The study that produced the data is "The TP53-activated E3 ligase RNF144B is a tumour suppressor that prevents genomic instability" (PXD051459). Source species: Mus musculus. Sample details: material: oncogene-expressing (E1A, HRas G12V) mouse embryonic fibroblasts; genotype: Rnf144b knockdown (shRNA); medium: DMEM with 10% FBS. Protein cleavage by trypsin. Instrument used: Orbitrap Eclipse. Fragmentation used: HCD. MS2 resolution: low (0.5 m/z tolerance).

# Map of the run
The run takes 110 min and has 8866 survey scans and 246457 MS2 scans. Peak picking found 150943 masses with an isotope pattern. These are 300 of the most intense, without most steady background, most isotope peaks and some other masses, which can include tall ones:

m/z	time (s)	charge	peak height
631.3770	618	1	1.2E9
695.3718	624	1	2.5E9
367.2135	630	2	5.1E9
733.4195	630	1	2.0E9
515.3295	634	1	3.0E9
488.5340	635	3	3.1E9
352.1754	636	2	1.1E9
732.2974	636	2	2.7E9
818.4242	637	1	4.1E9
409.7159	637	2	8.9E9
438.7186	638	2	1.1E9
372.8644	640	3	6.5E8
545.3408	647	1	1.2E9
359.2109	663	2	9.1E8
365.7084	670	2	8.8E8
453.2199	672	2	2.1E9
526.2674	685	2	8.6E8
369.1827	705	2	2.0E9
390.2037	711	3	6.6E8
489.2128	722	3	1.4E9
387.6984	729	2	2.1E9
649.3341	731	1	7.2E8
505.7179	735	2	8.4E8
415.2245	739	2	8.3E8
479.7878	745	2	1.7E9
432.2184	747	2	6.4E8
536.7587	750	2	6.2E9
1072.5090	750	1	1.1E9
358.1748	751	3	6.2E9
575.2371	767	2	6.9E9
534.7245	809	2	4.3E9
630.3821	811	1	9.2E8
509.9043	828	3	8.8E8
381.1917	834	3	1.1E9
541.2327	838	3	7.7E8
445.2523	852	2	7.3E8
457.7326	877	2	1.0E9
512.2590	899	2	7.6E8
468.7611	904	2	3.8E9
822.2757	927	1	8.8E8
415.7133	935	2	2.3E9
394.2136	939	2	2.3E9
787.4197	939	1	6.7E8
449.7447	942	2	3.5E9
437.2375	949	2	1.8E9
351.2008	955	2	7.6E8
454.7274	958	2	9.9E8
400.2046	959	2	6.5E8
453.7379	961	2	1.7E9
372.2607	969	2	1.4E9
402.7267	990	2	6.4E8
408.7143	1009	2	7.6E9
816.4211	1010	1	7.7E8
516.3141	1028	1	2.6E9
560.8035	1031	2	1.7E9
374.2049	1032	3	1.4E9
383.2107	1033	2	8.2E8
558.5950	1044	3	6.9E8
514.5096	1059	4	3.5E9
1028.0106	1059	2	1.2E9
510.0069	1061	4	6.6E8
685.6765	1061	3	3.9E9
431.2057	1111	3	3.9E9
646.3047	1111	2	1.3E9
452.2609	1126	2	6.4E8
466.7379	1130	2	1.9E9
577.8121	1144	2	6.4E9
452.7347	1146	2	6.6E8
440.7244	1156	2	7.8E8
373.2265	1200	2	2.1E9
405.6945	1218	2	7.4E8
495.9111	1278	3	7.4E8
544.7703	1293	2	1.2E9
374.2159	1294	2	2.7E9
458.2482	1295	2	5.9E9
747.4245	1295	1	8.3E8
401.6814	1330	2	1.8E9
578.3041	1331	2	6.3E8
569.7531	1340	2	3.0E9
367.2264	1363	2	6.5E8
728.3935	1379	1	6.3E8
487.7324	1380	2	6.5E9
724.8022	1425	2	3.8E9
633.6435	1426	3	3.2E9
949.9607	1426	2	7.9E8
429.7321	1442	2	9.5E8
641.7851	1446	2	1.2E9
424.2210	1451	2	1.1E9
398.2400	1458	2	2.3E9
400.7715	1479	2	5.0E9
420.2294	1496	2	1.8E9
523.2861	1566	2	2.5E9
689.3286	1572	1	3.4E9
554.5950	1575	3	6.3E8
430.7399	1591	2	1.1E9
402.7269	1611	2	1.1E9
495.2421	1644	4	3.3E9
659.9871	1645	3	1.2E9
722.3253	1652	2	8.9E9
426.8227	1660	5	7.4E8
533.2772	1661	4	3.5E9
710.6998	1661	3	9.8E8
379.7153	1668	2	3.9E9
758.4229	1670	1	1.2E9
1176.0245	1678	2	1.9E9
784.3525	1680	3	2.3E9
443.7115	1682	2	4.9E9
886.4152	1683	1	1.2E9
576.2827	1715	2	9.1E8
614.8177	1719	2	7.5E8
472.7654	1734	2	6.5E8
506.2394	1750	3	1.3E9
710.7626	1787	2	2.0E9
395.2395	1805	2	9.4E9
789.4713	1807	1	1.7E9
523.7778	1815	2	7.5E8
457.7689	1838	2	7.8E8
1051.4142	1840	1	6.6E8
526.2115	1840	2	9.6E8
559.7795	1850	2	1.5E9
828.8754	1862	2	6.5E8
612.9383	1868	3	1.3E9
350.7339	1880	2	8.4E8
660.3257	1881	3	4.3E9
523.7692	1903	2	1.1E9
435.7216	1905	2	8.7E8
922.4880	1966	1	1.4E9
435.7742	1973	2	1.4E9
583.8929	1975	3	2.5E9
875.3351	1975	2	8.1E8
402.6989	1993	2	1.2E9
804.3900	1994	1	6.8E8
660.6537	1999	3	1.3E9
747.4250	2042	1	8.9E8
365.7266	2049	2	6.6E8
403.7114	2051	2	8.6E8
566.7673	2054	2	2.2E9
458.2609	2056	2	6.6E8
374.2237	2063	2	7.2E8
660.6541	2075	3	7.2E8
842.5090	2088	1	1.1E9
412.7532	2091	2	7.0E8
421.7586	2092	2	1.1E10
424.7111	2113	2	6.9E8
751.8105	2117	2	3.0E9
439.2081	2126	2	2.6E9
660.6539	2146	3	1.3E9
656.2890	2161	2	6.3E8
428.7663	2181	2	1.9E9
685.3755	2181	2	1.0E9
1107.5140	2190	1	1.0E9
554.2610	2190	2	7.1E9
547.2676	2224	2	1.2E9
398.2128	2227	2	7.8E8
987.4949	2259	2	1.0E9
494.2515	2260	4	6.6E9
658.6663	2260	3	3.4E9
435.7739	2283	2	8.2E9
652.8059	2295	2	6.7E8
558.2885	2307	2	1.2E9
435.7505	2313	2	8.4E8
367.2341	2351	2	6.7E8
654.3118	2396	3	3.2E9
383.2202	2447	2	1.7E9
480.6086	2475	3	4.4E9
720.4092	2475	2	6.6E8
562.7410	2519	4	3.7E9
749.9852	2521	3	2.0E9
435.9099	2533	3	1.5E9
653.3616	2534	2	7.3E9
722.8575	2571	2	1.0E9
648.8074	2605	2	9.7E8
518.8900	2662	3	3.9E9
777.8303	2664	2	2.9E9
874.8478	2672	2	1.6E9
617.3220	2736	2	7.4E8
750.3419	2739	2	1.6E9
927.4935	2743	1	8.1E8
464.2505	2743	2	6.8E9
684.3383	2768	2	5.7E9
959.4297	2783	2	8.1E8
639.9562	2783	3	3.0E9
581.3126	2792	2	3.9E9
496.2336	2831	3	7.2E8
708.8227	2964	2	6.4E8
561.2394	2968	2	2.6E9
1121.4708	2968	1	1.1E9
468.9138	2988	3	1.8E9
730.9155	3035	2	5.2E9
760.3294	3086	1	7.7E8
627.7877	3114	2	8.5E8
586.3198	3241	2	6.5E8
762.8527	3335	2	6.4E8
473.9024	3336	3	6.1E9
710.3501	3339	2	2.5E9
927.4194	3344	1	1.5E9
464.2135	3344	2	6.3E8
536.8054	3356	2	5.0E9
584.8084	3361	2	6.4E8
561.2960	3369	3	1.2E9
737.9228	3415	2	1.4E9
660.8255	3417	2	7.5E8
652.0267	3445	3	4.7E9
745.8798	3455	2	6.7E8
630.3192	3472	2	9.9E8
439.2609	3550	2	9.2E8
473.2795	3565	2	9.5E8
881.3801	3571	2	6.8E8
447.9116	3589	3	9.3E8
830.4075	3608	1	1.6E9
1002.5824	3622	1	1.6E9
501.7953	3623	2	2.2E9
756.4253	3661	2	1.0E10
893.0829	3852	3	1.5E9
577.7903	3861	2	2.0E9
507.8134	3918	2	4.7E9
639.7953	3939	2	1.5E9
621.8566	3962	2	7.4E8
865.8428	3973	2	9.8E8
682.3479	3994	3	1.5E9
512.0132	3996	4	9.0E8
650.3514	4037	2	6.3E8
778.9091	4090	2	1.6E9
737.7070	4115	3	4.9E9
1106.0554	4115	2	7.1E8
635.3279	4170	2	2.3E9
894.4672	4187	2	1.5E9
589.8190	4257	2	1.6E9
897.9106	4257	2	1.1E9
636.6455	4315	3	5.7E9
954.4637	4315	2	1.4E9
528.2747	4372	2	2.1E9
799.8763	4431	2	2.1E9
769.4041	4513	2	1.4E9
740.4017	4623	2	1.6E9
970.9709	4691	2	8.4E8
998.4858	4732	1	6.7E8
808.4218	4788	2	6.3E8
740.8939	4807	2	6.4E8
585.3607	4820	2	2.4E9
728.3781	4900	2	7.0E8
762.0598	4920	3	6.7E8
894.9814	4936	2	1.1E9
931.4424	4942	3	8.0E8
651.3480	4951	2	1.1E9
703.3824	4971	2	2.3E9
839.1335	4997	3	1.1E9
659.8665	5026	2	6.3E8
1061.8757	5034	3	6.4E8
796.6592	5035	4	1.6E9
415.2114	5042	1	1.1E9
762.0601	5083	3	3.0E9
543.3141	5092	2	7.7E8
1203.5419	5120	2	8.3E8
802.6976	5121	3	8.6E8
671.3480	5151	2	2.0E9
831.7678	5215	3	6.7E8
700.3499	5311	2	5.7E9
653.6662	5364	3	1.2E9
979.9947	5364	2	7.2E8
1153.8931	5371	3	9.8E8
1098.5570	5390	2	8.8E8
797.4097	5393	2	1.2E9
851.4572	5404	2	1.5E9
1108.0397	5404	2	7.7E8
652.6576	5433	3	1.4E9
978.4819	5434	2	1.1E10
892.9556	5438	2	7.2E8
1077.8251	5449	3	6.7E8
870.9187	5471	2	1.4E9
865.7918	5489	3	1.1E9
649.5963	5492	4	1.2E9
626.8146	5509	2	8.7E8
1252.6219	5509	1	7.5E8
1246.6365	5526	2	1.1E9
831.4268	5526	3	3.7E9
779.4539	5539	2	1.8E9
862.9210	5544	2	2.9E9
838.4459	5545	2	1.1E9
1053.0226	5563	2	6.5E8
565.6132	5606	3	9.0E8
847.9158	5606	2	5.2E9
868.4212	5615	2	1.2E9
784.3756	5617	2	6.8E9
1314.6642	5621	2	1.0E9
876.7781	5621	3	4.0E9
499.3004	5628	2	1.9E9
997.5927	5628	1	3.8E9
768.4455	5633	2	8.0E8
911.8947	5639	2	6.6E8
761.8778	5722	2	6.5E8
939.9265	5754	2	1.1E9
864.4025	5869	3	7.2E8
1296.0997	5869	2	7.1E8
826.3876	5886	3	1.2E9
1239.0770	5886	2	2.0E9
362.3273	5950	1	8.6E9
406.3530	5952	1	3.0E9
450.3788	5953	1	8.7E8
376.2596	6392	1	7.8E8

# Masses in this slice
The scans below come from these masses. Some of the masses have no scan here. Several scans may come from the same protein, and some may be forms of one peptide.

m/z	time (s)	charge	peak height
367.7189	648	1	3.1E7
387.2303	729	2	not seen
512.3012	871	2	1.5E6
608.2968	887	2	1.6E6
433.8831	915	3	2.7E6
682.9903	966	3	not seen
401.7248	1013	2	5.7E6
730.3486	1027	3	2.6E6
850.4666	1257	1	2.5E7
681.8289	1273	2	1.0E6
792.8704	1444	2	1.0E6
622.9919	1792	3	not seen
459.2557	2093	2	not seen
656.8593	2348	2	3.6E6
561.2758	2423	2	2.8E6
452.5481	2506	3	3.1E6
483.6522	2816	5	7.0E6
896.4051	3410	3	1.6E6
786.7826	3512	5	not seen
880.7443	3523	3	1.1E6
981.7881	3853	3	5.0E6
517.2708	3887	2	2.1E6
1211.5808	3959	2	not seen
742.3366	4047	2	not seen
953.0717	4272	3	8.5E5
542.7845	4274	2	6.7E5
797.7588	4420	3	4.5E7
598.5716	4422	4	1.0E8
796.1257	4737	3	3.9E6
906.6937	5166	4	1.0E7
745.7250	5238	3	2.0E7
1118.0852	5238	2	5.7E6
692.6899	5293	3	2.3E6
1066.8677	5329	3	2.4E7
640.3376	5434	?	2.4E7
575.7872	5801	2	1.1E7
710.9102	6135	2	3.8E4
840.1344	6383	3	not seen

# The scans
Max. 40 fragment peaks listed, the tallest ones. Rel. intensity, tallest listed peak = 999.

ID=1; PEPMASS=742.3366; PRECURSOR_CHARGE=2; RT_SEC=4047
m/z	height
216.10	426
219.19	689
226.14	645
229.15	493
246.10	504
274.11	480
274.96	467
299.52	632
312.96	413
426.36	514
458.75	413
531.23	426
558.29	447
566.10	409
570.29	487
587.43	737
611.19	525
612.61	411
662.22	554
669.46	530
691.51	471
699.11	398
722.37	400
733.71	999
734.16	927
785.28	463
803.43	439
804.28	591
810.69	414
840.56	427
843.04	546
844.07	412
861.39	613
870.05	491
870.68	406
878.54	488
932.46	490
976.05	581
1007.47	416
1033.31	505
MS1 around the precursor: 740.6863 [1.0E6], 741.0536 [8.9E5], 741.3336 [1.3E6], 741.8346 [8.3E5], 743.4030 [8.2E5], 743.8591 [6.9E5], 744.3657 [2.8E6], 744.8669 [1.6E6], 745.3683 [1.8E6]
Possible sequences: no confident match

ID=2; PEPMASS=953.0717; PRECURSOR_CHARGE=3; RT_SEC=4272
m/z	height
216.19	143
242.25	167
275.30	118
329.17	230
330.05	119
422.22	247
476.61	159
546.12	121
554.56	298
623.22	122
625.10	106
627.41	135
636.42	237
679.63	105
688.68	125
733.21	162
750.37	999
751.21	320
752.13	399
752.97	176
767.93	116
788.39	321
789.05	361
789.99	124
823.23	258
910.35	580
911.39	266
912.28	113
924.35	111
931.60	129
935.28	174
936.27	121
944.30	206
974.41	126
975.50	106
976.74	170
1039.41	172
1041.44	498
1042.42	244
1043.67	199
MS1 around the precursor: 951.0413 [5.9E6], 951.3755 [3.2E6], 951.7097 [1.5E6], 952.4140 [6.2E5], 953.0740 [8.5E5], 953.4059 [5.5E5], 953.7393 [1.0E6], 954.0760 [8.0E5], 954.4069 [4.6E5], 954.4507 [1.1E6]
Possible sequences: {"RGDYMEAESSYSQALQMC[+57.0215]PAC[+57.0215]FQK": "very strong"}
Source protein: Tetratricopeptide repeat protein 1 (Ttc1, Q91Z38)
Peak labels: 275.30 (y2) | 329.17 (b3) | 422.22 (y3) | 476.61 (b8^2) | 623.22 (b5) | 688.68 (b12^2) | 750.37 (y6) | 751.21 (y6 13C) | 788.39 (b14^2) | 823.23 (b7) | 910.35 (y7) | 911.39 (y7 13C) | 924.35 (a8) | 935.28 (b8-17) | 936.27 (b8-17 13C) | 974.41 (b17^2) | 1039.41 (b9) | 1041.44 (y8) | 1042.42 (y8 13C)

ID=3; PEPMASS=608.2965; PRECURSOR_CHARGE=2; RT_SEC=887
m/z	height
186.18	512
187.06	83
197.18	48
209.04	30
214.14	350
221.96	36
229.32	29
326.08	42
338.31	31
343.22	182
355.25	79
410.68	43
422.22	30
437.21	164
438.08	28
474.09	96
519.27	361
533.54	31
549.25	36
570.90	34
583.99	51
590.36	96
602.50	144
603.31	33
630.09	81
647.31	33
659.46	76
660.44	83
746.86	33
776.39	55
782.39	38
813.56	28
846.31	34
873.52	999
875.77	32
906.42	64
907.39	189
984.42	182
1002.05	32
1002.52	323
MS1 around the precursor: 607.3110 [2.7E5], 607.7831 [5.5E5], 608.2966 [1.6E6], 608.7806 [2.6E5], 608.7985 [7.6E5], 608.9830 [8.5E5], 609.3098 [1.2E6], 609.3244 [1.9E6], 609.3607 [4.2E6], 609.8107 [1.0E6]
Possible sequences: {"NVEPEQPSTSK": "very strong"}
Source protein: Cell death regulator Aven (Aven, Q9D9K3)
Peak labels: 186.18 (a2) | 197.18 (b2-17) | 214.14 (b2) | 326.08 (b3-17) | 343.22 (b3) | 437.21 (y8^2) | 519.27 (y5) | 647.31 (y6) | 873.52 (y8) | 984.42 (y9-18) | 1002.52 (y9)

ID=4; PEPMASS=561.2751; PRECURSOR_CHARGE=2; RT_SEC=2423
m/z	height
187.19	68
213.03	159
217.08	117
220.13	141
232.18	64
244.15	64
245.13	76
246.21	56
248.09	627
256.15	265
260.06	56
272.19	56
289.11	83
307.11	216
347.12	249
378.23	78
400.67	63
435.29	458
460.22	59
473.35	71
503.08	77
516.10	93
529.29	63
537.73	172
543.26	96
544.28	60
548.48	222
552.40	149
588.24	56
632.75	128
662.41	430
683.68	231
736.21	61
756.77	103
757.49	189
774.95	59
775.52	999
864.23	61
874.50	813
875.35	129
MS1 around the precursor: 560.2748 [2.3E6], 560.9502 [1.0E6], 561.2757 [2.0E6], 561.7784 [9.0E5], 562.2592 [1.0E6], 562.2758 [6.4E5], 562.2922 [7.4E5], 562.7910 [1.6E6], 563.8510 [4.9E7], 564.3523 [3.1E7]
Possible sequences: {"SC[+57.0215]VLNIGAC[+57.0215]K": "very strong"}
Source protein: Peptidyl-prolyl cis-trans isomerase D (Ppid, Q9CR16)
Peak labels: 220.13 (a2) | 248.09 (b2) | 289.11 (y2-18) | 307.11 (y2) | 347.12 (b3) | 378.23 (y3) | 435.29 (y4) | 460.22 (b4) | 548.48 (y5) | 552.40 (parent-18^2) | 662.41 (y6) | 757.49 (y7-18) | 775.52 (y7) | 874.50 (y8) | 875.35 (y8 13C)

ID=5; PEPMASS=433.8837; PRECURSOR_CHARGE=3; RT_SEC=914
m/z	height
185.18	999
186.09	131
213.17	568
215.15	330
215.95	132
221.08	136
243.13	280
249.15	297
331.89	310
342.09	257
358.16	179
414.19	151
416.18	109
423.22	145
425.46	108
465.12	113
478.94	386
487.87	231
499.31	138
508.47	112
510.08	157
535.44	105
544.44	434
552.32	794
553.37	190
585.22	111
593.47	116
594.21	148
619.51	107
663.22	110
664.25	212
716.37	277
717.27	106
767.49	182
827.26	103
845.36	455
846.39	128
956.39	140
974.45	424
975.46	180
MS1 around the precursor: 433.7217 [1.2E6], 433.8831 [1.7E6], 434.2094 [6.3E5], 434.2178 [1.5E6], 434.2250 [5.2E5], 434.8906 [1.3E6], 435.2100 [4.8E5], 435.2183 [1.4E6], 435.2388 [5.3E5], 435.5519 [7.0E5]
Possible sequences: {"IVIEEGC[+57.0215]HSQK": "very strong"}
Source protein: DNA-directed RNA polymerase I subunit RPA2 (Polr1b, P70700)
Peak labels: 185.18 (a2) | 213.17 (b2) | 414.19 (y7-18^2) | 423.22 (y7^2) | 478.94 (y8-18^2) | 487.87 (y8^2) | 499.31 (y4) | 535.44 (y9-18^2) | 544.44 (y9^2) | 594.21 (y10^2) | 716.37 (y6) | 717.27 (y6 13C) | 845.36 (y7) | 846.39 (y7 13C) | 956.39 (y8-18) | 974.45 (y8) | 975.46 (y8 13C)

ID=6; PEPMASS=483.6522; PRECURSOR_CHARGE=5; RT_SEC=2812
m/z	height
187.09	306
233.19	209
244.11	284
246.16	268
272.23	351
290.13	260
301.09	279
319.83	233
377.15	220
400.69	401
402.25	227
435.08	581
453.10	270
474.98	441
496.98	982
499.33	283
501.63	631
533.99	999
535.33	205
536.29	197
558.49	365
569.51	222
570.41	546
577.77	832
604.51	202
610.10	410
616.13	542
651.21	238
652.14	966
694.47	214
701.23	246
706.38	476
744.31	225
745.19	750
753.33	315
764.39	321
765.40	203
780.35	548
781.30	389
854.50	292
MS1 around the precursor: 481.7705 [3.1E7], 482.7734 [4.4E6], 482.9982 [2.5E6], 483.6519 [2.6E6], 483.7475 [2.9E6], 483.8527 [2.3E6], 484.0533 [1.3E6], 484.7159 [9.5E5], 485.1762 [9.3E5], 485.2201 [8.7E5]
Possible sequences: {"VVNEGADGGQSVYHIHLHVLGGR": "very strong"}
Source protein: Adenosine 5'-monophosphoramidase HINT1 (Hint1, P70349)
Peak labels: 319.83 (y6^2) | 402.25 (y4) | 496.98 (y13^3) | 499.33 (b5) | 501.63 (y5 or y9^2) | 558.49 (y15^3) | 570.41 (b6) | 577.77 (y16^3) | 616.13 (y17^3) | 701.23 (y12^2) | 744.31 (y13^2)

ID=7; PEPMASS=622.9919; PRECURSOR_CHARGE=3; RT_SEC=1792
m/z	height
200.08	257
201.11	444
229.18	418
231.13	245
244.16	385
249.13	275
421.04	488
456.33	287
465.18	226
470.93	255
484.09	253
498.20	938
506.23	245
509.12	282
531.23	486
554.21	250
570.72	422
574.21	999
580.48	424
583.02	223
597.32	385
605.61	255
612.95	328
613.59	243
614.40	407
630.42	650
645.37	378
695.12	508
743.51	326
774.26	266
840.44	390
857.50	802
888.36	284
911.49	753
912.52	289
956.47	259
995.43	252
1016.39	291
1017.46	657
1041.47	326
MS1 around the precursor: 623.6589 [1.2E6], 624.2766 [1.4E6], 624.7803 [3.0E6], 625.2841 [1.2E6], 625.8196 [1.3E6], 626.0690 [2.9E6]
Possible sequences: {"RLQAQQDAVNIVC[+57.0215]HSK": "very strong"}
Source protein: 26S proteasome non-ATPase regulatory subunit 4 (Psmd4, O35226)
Peak labels: 421.04 (b7^2) | 456.33 (b8^2) | 506.23 (b9^2 or y9-17^2) | 531.23 (y4) | 597.32 (b5) | 630.42 (y5) | 743.51 (y6) | 840.44 (b7) | 857.50 (y7) | 911.49 (b8) | 912.52 (b8 13C) | 956.47 (y8)

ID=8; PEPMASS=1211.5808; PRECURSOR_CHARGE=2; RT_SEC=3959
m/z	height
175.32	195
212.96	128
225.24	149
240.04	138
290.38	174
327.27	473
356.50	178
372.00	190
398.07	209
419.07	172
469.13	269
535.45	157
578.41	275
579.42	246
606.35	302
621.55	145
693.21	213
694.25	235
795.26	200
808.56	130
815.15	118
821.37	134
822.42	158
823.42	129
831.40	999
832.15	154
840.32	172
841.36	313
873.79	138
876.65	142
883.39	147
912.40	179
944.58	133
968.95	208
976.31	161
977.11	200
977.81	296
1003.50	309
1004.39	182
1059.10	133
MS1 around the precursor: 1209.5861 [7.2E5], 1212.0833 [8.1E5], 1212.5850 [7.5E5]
Possible sequences: {"VINAAHSFYN[+0.9840]GTTTLPISDEDR": "weak"}
Source protein: GMP synthase [glutamine-hydrolyzing] (Gmps, Q3THK7), if the peptide is right
Peak labels: 175.32 (y1) | 212.96 (b2) | 290.38 (y2) | 327.27 (b3) | 398.07 (b4) | 419.07 (y3) | 469.13 (b5) | 578.41 (a6) | 606.35 (b6) | 693.21 (b7) | 822.42 (b8-18) | 831.40 (y7) | 840.32 (b8) | 944.58 (y8) | 1003.50 (b9) | 1004.39 (b9 13C)

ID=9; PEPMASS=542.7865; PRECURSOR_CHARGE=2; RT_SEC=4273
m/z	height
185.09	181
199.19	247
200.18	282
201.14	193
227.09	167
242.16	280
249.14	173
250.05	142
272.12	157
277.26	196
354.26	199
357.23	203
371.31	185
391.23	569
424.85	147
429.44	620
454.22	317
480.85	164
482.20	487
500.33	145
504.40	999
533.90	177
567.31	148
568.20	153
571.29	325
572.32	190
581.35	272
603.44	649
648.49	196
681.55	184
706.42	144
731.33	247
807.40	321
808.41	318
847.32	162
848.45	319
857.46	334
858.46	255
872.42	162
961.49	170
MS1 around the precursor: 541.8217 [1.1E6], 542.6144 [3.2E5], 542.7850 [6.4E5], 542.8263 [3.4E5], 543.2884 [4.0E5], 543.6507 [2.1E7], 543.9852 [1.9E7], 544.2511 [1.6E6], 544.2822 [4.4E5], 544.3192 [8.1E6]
Possible sequences: {"[-17.0265]-QELQVLSER": "strong"}
Source protein: TRIO and F-actin-binding protein (Triobp, Q99KW3)
Peak labels: 354.26 (b3) | 391.23 (y3) | 482.20 (b4) | 504.40 (y4) | 533.90 (parent-18^2) | 581.35 (b5) | 603.44 (y5) | 731.33 (y6)

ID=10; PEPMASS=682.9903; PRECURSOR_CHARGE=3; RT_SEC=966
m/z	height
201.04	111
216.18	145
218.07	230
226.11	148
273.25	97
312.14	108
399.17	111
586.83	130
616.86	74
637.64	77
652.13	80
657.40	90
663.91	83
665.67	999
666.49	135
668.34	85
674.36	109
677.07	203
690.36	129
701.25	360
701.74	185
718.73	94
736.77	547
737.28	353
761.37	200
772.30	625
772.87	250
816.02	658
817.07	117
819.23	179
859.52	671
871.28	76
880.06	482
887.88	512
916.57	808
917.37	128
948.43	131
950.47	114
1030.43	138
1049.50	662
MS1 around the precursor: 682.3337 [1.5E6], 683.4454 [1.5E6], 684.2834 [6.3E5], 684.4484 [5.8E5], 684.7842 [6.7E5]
Possible sequences: {"SGAGGSSAAAGSRPGDGGSLGSGAR": "strong"}
Source protein: Protein CDV3 (Cdv3, Q4VAA2)
Peak labels: 216.18 (b3) | 273.25 (b4) | 312.14 (b5-18) | 399.17 (b6-18) | 637.64 (y14^2) | 665.67 (y15^2) | 677.07 (parent-18^3) | 701.74 (y16^2) | 736.77 (y17^2) | 761.37 (y9) | 772.30 (y18^2) | 816.02 (y19^2) | 859.52 (y20^2) | 887.88 (y21^2) | 916.57 (y22^2) | 1030.43 (y12)

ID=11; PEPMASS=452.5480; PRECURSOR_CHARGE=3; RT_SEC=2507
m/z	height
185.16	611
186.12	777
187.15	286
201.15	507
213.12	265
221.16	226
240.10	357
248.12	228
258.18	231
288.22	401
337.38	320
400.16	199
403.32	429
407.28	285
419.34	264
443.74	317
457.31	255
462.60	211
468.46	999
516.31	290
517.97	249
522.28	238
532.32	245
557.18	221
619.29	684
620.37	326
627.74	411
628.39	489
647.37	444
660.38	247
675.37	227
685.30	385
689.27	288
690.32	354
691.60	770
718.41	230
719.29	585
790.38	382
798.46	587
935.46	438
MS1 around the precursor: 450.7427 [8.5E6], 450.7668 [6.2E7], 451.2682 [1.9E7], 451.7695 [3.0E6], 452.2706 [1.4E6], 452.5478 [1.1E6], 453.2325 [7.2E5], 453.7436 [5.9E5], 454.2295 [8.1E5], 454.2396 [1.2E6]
Possible sequences: {"TGYVHIYDMEK": "very strong"}
Source protein: Kelch-like protein 22 (Klhl22, Q99JN2)
Peak labels: 258.18 (y2-18) | 400.16 (y9^3 or y6^2) | 407.28 (y3) | 419.34 (y10^3) | 468.46 (y7^2) | 517.97 (y8^2) | 522.28 (y4) | 627.74 (y10^2) | 685.30 (y5) | 798.46 (y6) | 935.46 (y7)

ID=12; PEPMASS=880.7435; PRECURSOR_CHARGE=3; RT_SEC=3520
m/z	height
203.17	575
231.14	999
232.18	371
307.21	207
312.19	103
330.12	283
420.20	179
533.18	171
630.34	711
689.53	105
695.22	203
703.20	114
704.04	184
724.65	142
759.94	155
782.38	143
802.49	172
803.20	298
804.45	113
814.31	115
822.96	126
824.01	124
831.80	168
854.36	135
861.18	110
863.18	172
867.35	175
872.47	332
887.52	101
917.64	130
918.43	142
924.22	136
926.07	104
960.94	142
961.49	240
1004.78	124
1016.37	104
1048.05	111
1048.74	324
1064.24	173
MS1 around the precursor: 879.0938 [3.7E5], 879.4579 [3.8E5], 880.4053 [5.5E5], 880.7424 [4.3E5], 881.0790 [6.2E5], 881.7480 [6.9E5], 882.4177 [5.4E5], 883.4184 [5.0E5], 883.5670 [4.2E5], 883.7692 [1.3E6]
Possible sequences: {"TEVTDSSSDDSKPTSADDVGILIC[+57.0215]K": "very strong"}
Source protein: Bromodomain PHD finger transcription factor (Bptf, A2A654)
Peak labels: 203.17 (a2) | 231.14 (b2) | 307.21 (y2) | 312.19 (b3-18) | 330.12 (b3) | 420.20 (y3) | 533.18 (y4) | 695.22 (y13^2) | 802.49 (y7) | 917.64 (y17^2 or y8) | 1004.78 (y19^2) | 1048.05 (y20^2)

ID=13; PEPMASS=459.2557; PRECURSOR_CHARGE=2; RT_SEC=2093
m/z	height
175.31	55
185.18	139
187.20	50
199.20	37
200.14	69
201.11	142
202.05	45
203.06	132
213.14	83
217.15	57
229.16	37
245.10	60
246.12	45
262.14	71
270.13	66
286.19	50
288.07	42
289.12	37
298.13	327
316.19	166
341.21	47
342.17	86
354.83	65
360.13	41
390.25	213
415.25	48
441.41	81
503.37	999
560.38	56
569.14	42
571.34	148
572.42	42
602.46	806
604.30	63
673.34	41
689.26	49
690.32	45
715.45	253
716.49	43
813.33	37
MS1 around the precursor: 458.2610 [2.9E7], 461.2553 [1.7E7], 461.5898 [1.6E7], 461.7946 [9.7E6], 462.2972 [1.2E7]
Possible sequences: {"DSLVLQSR": "very strong"}
Source protein: Probable cytosolic iron-sulfur protein assembly protein CIAO1 (Ciao1, Q99KN2)
Peak labels: 185.18 (b2-18) | 203.06 (b2) | 245.10 (y2-17) | 262.14 (y2) | 298.13 (b3-18) | 316.19 (b3) | 390.25 (y3) | 415.25 (b4) | 503.37 (y4) | 602.46 (y5) | 715.45 (y6) | 716.49 (y6 13C)

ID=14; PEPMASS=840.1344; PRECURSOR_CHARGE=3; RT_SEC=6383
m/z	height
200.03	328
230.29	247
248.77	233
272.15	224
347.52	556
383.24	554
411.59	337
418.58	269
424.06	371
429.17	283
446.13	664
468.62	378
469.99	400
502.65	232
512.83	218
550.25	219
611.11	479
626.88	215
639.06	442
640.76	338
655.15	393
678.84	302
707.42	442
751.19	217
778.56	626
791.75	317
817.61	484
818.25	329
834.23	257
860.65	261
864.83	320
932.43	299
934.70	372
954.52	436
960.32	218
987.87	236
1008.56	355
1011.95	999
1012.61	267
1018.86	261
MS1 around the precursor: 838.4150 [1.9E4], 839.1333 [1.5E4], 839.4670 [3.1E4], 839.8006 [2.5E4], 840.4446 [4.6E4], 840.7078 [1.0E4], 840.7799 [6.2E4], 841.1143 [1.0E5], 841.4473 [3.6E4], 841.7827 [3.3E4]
Possible sequences: {"GNIINISSLVGAIGQSQALTYVATK": "weak"}
Source protein: L-fucose dehydrogenase (Hsd17b14, E9Q3D4), if the peptide is right
Peak labels: 230.29 (y2-18) | 626.88 (b13^2) | 834.23 (parent-18^3) | 860.65 (y17^2)

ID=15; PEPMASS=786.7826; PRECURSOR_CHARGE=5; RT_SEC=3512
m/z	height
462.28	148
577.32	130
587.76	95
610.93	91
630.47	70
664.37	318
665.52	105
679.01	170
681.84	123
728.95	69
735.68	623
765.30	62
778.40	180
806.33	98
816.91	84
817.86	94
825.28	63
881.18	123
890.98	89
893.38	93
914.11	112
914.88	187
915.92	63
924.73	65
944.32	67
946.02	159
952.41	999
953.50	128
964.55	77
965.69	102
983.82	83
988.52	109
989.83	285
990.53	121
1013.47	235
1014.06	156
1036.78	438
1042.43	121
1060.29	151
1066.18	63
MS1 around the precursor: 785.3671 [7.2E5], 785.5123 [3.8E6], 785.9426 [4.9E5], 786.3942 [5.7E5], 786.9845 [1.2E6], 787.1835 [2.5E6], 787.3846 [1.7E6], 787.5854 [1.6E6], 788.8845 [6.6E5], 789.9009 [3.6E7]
Possible sequences: {"LQGHEGPVC[+57.0215]AVHAIYQSGPSEGEQHALIASAASDSTVR": "strong"}
Source protein: Elongator complex protein 2 (Elp2, Q91WG4)
Peak labels: 462.28 (y4) | 577.32 (y5) | 664.37 (y6) | 665.52 (y6 13C) | 679.01 (b13^2) | 735.68 (b14^2) | 806.33 (y8) | 816.91 (b15^2) | 881.18 (b16^2) | 893.38 (y9) | 924.73 (b17^2) | 964.55 (y10) | 989.83 (b28^3) | 1013.47 (y20^2 or b29^3) | 1042.43 (y21^2 or b30^3)

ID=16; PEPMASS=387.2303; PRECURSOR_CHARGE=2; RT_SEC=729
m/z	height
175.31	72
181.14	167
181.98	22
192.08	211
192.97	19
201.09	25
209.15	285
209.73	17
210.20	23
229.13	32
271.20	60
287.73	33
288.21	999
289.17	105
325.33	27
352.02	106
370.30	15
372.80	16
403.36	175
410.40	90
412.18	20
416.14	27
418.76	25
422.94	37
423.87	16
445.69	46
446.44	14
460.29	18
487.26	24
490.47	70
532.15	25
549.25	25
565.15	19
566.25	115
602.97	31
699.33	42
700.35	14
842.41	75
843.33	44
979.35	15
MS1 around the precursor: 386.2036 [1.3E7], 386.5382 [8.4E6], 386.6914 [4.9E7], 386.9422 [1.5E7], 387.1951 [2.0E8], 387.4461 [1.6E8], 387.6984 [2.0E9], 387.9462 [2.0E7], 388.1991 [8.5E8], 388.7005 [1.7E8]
Possible sequences: unassigned

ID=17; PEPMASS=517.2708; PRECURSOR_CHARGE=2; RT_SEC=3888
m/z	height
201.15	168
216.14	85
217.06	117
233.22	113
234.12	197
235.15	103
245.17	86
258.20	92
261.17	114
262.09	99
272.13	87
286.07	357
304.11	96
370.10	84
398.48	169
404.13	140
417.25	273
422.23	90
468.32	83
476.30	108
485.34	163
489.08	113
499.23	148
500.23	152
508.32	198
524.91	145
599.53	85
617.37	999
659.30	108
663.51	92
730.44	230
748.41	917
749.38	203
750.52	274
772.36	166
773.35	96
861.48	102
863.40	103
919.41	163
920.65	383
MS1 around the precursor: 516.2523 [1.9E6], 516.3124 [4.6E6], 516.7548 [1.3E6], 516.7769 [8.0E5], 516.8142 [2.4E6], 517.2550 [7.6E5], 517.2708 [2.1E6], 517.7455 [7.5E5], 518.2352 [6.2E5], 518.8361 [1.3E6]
Possible sequences: {"GDIMTVLER": "very strong"}
Source protein: Breast cancer anti-estrogen resistance protein 1 (Bcar1, Q61140)
Peak labels: 258.20 (a3) | 286.07 (b3) | 304.11 (y2) | 417.25 (y3) | 500.23 (b5-18) | 508.32 (parent-18^2) | 617.37 (y5) | 730.44 (b7) | 748.41 (y6) | 749.38 (y6 13C) | 861.48 (y7)

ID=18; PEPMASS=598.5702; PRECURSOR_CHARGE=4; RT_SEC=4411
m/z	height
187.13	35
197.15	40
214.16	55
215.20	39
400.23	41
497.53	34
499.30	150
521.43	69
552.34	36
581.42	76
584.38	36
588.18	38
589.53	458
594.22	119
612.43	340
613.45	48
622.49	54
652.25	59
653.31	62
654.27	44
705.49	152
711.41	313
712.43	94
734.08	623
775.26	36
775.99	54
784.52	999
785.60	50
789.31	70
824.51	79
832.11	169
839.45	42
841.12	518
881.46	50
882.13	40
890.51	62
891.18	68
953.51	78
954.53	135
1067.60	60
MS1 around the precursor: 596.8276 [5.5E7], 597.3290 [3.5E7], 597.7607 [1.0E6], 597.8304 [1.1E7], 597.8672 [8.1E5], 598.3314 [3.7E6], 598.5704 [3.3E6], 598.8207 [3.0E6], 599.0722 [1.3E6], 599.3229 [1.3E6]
Possible sequences: {"KGDVVIVLTGWRPGSGFTNTMR": "very strong"}
Source protein: Pyruvate kinase PKM (Pkm, P52480)
Peak labels: 400.23 (b4) | 499.30 (b5) | 521.43 (y4) | 612.43 (b6 or y11^2) | 622.49 (y5) | 705.49 (y12^2) | 711.41 (b7 or b13^2) | 734.08 (y13^2) | 784.52 (y14^2) | 824.51 (b8) | 832.11 (y15-18^2) | 841.12 (y15^2) | 890.51 (y16^2) | 953.51 (y9-17) | 954.53 (a10) | 1067.60 (y10)

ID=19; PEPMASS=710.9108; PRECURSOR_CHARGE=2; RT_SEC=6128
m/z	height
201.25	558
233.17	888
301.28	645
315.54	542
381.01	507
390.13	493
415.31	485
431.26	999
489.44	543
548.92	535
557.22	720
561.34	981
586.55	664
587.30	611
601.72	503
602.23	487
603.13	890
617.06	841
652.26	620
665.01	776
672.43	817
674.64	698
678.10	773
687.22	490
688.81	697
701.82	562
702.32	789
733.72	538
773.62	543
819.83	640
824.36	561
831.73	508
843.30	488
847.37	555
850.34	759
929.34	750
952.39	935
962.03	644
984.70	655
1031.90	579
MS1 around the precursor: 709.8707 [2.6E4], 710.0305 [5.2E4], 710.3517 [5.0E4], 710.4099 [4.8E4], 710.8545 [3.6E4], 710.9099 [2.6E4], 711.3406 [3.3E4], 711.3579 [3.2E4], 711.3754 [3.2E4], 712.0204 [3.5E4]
Possible sequences: {"QGFGALITSGKTLK": "strong"}
Source protein: Phospholipid-transporting ATPase FetA (Atp8b5, A3FIN4)
Peak labels: 390.13 (b4) | 489.44 (y4) | 557.22 (b6-17) | 687.22 (b7) | 702.32 (parent-18^2) | 847.37 (y8)

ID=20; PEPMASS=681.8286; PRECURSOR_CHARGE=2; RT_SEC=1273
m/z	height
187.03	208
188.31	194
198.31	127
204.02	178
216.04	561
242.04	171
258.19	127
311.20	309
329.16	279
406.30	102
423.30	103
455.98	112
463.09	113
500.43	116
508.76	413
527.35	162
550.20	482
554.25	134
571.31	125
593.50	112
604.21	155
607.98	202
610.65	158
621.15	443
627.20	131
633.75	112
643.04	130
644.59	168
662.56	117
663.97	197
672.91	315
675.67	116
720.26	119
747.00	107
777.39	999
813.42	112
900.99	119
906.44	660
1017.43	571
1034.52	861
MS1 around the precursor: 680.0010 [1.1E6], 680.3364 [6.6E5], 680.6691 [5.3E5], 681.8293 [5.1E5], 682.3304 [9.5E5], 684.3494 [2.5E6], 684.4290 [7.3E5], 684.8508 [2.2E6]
Possible sequences: {"NTLQEGVASGSDGK": "very strong"}
Source protein: Leucine-rich repeat serine/threonine-protein kinase 2 (Lrrk2, Q5S006)
Peak labels: 187.03 (y2-17) | 204.02 (y2) | 216.04 (b2) | 311.20 (y7^2 or b3-18) | 329.16 (b3) | 406.30 (y4) | 463.09 (y5) | 550.20 (y6) | 604.21 (y7-17) | 621.15 (y7) | 643.04 (b6) | 672.91 (parent-18^2) | 720.26 (y8) | 777.39 (y9) | 813.42 (b8) | 906.44 (y10) | 1034.52 (y11)

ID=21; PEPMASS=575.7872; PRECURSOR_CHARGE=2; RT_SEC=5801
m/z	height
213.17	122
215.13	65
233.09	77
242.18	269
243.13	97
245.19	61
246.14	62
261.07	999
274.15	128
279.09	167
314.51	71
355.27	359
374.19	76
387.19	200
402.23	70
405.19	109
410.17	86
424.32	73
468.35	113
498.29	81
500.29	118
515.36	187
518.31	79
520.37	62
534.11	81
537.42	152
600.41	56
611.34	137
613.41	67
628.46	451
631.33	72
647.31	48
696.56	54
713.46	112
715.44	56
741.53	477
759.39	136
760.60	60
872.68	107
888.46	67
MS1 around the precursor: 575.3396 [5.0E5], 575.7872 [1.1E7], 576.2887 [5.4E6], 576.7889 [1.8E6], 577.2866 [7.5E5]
Possible sequences: {"IQLLC[+57.0215]LMEM": "very strong"}
Source protein: 26S proteasome non-ATPase regulatory subunit 13 (Psmd13, Q9WVJ2)
Peak labels: 242.18 (b2) | 261.07 (y2-18) | 279.09 (y2) | 355.27 (b3) | 410.17 (y3) | 468.35 (b4) | 600.41 (a5) | 611.34 (b5-17) | 628.46 (b5) | 713.46 (a6) | 741.53 (b6)

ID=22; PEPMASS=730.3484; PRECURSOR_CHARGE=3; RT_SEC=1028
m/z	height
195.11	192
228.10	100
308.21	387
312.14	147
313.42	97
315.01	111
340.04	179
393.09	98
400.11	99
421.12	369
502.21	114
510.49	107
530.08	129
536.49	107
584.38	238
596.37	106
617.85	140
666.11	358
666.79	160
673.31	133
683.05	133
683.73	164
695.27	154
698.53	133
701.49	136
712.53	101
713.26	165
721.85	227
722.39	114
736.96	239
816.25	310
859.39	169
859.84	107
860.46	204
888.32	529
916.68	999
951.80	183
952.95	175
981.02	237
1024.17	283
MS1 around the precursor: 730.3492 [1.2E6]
Against scan 10, the neutral mass is about 142.07 Da heavier. The peaks in common include scan 10's y15^2, y16^2, y17^2, y19^2, y20^2, y21^2 and y22^2.
Possible sequences: {"AASGAGGSSAAAGSRPGDGGSLGSGAR": "strong"}
Source protein: Protein CDV3 (Cdv3, Q4VAA2)
Peak labels: 228.10 (y2-18) | 502.21 (b14^2) | 666.11 (y15^2) | 701.49 (y16^2) | 736.96 (y17^2) | 816.25 (y19^2) | 859.84 (y20^2) | 888.32 (y21^2) | 916.68 (y22^2) | 951.80 (y23^2) | 1024.17 (y25^2)

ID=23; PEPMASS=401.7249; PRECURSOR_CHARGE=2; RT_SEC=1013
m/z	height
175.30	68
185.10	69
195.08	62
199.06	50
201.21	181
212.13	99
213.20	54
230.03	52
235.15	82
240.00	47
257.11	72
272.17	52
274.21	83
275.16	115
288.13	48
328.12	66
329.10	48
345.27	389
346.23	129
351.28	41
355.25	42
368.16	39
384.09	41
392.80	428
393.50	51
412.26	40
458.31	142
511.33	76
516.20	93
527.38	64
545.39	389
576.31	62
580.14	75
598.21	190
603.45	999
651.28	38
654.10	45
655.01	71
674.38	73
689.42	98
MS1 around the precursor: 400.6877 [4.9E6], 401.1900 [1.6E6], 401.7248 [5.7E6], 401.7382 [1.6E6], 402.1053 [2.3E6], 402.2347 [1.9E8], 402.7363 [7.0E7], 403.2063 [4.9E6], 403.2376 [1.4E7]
Possible sequences: {"QESIAVR": "very strong"}
Source protein: Tether containing UBX domain for GLUT4 (Aspscr1, Q8VBT9)
Peak labels: 175.30 (y1) | 257.11 (y2-17) | 274.21 (y2) | 328.12 (b3-17) | 345.27 (y3) | 392.80 (parent-18^2) | 458.31 (y4 or b4) | 511.33 (b5-18) | 527.38 (y5-18) | 545.39 (y5) | 674.38 (y6)

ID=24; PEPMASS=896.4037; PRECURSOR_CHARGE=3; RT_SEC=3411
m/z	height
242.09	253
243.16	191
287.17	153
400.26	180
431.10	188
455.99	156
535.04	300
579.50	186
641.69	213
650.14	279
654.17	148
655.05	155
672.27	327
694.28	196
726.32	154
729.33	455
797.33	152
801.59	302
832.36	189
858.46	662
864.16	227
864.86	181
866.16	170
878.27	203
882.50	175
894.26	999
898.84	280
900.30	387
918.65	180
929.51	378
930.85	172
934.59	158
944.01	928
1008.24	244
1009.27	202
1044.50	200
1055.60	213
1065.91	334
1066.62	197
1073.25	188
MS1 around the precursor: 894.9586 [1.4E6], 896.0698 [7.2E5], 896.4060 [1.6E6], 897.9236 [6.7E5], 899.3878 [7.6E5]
Possible sequences: unknown

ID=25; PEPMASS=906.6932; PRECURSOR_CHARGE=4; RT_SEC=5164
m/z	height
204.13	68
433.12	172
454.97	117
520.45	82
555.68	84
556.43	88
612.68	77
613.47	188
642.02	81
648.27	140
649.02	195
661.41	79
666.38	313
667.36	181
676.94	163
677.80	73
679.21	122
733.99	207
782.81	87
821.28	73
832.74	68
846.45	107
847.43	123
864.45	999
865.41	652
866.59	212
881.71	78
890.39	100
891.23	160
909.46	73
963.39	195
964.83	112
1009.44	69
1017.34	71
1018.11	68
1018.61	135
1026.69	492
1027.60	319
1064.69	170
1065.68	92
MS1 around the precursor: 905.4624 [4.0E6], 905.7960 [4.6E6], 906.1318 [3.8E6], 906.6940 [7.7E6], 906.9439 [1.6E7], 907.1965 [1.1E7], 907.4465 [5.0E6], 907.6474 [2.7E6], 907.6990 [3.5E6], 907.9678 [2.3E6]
Possible sequences: {"HDREGLLSMANAGPNTN[+0.9840]GSQFFITTVPTPHLDGK": "moderate", "HDREGLLSMANAGPN[+0.9840]TNGSQFFITTVPTPHLDGK": "very weak", "HDREGLLSMAN[+0.9840]AGPNTNGSQFFITTVPTPHLDGK": "very weak"}
Source protein: Peptidyl-prolyl cis-trans isomerase D (Ppid, Q9CR16)
Peak labels (top candidate): 204.13 (y2) | 454.97 (b8^2) | 520.45 (b9^2) | 555.68 (b10^2) | 612.68 (b11^2) | 642.02 (b19^3) | 666.38 (y6) | 676.94 (b13^2) | 733.99 (b21^3) | 782.81 (b22^3 or b15^2) | 821.28 (b7) | 846.45 (y8-18) | 847.43 (y8-17) | 864.45 (y8) | 865.41 (y8 13C) | 890.39 (b17^2 or b8-18) | 963.39 (y9) | 1017.34 (b20-18^2) | 1026.69 (b20^2) | 1064.69 (y10) | 1065.68 (y10 13C)

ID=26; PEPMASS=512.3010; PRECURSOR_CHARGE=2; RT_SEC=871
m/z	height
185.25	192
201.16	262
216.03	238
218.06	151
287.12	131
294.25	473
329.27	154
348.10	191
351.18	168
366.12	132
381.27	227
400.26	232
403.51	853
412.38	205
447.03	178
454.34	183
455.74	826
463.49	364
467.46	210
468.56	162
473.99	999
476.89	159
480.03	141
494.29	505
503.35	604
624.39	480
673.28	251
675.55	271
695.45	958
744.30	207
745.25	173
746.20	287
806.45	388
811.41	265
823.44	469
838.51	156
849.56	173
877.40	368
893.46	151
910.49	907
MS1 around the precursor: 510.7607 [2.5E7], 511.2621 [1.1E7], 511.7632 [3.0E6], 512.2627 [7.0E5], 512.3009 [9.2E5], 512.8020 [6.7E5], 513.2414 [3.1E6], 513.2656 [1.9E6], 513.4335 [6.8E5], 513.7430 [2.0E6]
Possible sequences: {"ISQALGHVAK": "very strong"}
Source protein: E3 ubiquitin-protein ligase RNF25 (Rnf25, Q9QZR0)
Peak labels: 201.16 (b2) | 218.06 (y2) | 329.27 (b3) | 400.26 (b4) | 412.38 (y8^2) | 454.34 (y4) | 455.74 (y9^2) | 494.29 (y5-17) | 503.35 (parent-18^2) | 624.39 (y6) | 695.45 (y7) | 806.45 (b8) | 823.44 (y8) | 877.40 (b9) | 893.46 (y9-17) | 910.49 (y9)

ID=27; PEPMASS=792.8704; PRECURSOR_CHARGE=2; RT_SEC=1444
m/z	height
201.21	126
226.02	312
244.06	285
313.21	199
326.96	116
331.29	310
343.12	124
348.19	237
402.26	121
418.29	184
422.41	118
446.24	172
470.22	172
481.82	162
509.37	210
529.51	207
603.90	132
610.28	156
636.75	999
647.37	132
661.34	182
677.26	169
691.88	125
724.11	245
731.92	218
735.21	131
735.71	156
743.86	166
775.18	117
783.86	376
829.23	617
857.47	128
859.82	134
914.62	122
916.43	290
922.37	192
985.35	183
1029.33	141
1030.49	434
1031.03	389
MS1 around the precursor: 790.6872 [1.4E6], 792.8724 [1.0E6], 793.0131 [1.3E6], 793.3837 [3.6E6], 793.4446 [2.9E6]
Possible sequences: {"SPQPVC[+57.0215]SPAGSDGTPK": "very strong"}
Source protein: Nipped-B-like protein (Nipbl, Q6KCD5)
Peak labels: 226.02 (y2-18) | 244.06 (y2) | 313.21 (b3) | 402.26 (y4) | 509.37 (b5) | 636.75 (y13^2) | 661.34 (y7) | 783.86 (parent-18^2) | 829.23 (y9) | 916.43 (y10)

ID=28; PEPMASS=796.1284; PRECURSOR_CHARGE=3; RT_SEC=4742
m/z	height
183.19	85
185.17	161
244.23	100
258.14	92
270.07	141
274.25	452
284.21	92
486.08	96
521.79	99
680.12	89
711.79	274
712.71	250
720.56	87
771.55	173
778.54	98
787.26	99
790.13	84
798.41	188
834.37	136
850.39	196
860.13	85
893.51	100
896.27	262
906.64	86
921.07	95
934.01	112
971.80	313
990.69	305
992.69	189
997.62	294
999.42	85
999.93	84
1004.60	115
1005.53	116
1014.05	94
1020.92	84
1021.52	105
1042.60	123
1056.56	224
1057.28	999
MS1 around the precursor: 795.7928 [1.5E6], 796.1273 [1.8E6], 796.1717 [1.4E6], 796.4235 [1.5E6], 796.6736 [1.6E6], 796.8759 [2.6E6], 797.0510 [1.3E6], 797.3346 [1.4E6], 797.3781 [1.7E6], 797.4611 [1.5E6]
Possible sequences: not identified

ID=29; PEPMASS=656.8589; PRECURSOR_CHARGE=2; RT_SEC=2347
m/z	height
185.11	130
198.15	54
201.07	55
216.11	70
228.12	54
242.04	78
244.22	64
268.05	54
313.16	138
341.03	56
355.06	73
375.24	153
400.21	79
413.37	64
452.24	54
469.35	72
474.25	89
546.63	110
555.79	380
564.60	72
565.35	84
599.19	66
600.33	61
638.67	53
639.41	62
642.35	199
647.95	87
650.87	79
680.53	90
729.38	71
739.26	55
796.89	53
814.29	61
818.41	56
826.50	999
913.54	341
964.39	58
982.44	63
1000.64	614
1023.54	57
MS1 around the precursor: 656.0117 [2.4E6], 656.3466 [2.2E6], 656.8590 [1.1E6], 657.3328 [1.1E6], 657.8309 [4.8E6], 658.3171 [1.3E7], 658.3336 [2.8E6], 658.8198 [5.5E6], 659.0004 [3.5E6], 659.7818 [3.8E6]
Possible sequences: {"ALQSSPSPAVLDK": "very strong"}
Source protein: ATPase PAAT (Paat, Q9D2Q3)
Peak labels: 185.11 (b2) | 244.22 (y2-18) | 313.16 (b3) | 375.24 (y3) | 400.21 (b4) | 469.35 (b5-18) | 474.25 (y4) | 555.79 (y11-18^2) | 642.35 (y6) | 647.95 (parent-18^2) | 729.38 (y7) | 826.50 (y8) | 913.54 (y9) | 982.44 (y10-18) | 1000.64 (y10) | 1023.54 (a11)

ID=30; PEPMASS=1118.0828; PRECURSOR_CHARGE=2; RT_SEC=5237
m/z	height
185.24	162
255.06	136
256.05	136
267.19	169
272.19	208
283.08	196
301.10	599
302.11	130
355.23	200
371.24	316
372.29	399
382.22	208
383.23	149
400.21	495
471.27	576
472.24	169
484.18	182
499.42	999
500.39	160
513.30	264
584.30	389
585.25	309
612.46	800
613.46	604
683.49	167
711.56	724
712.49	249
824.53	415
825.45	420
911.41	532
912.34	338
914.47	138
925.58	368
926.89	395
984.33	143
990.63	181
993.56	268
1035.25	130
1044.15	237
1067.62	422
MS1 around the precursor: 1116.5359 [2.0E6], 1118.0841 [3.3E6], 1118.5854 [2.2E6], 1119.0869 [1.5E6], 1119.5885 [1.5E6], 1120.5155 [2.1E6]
Compared with scan 18, the neutral mass is about 156.10 Da lighter. The peaks in common include scan 18's b4, b5 and b8. Shifted by that mass: scan 18's y10 to 911.41 (y9 here).
Possible sequences: {"KGDVVIVLTGWRPGSGFTNTM": "very strong"}
Source protein: Pyruvate kinase PKM (Pkm, P52480)
Peak labels: 283.08 (b3-18) | 301.10 (b3) | 372.29 (a4) | 382.22 (b4-18) | 400.21 (b4) | 499.42 (b5) | 500.39 (b5 13C) | 612.46 (b6) | 683.49 (a7) | 711.56 (b7) | 712.49 (b7 13C) | 824.53 (b8) | 911.41 (y9) | 912.34 (y9 13C) | 925.58 (b9) | 1067.62 (y10)

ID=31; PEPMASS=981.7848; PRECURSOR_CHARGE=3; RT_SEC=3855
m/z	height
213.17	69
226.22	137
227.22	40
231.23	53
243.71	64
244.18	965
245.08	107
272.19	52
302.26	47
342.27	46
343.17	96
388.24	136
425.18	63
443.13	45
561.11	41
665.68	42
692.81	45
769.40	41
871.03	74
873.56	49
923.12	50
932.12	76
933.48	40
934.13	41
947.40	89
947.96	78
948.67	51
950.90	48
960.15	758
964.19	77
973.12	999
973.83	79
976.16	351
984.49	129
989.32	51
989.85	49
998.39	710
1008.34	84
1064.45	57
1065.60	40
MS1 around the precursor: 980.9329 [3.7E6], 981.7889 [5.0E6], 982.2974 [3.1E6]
Possible sequences: unknown

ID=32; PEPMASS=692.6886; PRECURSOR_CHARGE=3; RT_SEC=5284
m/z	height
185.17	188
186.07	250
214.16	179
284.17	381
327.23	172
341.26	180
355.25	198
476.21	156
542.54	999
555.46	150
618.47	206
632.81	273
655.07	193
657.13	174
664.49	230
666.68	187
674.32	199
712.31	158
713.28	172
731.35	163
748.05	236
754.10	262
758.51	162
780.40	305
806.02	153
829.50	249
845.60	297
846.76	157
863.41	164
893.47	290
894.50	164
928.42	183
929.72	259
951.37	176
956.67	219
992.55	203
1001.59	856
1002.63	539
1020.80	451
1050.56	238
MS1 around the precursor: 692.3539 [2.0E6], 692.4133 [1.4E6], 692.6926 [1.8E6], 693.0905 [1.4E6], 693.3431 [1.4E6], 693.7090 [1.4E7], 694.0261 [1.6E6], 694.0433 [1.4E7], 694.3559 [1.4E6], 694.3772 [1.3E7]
Possible sequences: {"YHLGDYGGEILNEVKVNR": "very strong"}
Source protein: Enhancer of polycomb homolog 2 (Epc2, Q8C0I4)
Peak labels: 542.54 (y9^2) | 664.49 (y12^2) | 666.68 (b12^2) | 731.35 (b13^2 or b6-18) | 863.41 (b8) | 951.37 (b17^2) | 992.55 (b9)

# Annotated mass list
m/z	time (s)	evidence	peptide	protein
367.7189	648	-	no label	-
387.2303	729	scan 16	no label	-
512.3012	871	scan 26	ISQALGHVAK	Rnf25
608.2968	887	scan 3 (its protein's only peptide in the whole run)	NVEPEQPSTSK	Aven (rests on one peptide)
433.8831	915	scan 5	IVIEEGC[+57.0215]HSQK	Polr1b
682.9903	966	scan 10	SGAGGSSAAAGSRPGDGGSLGSGAR	Cdv3
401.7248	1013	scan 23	QESIAVR	Aspscr1
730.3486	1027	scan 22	AASGAGGSSAAAGSRPGDGGSLGSGAR	Cdv3
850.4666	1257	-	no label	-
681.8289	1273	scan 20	NTLQEGVASGSDGK	Lrrk2
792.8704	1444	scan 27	SPQPVC[+57.0215]SPAGSDGTPK	Nipbl
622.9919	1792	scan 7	RLQAQQDAVNIVC[+57.0215]HSK	Psmd4
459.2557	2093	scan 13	DSLVLQSR	Ciao1
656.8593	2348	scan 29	ALQSSPSPAVLDK	Paat
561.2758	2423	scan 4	SC[+57.0215]VLNIGAC[+57.0215]K	Ppid
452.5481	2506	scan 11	TGYVHIYDMEK	Klhl22
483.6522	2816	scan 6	VVNEGADGGQSVYHIHLHVLGGR	Hint1
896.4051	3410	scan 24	no label	-
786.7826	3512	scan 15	LQGHEGPVC[+57.0215]AVHAIYQSGPSEGEQHALIASAASDSTVR	Elp2
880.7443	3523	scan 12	TEVTDSSSDDSKPTSADDVGILIC[+57.0215]K	Bptf
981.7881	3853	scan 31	no label	-
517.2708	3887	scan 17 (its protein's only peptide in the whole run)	GDIMTVLER	Bcar1 (rests on one peptide)
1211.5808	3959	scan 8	VINAAHSFYN[+0.9840]GTTTLPISDEDR (only a guess)	Gmps, if the peptide is right
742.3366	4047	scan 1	no label	-
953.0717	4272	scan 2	RGDYMEAESSYSQALQMC[+57.0215]PAC[+57.0215]FQK	Ttc1
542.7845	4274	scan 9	[-17.0265]-QELQVLSER	Triobp
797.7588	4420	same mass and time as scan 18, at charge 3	KGDVVIVLTGWRPGSGFTNTMR	Pkm
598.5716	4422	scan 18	KGDVVIVLTGWRPGSGFTNTMR	Pkm
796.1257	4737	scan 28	no label	-
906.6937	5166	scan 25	HDREGLLSMANAGPNTN[+0.9840]GSQFFITTVPTPHLDGK (site uncertain)	Ppid
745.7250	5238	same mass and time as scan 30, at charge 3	KGDVVIVLTGWRPGSGFTNTM	Pkm
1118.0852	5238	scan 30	KGDVVIVLTGWRPGSGFTNTM	Pkm
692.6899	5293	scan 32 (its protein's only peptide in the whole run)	YHLGDYGGEILNEVKVNR	Epc2 (rests on one peptide)
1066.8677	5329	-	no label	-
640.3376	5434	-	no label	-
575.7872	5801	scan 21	IQLLC[+57.0215]LMEM	Psmd13
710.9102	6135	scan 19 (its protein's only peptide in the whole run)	QGFGALITSGKTLK	Atp8b5 (rests on one peptide)
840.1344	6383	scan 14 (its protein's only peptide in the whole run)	GNIINISSLVGAIGQSQALTYVATK (only a guess)	Hsd17b14, if the peptide is right (rests on one peptide)

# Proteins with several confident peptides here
- Scans 4 and 25: 2 peptides of Peptidyl-prolyl cis-trans isomerase D (Ppid, Q9CR16). These scans cover residues 112-145 and 274-283 of its 370 residues.
- Scans 10 and 22: 2 peptides of Protein CDV3 (Cdv3, Q4VAA2). These scans cover residues 31-57 of its 281 residues.
- Scans 18 and 30: 2 peptides of Pyruvate kinase PKM (Pkm, P52480). These scans cover residues 505-526 of its 531 residues.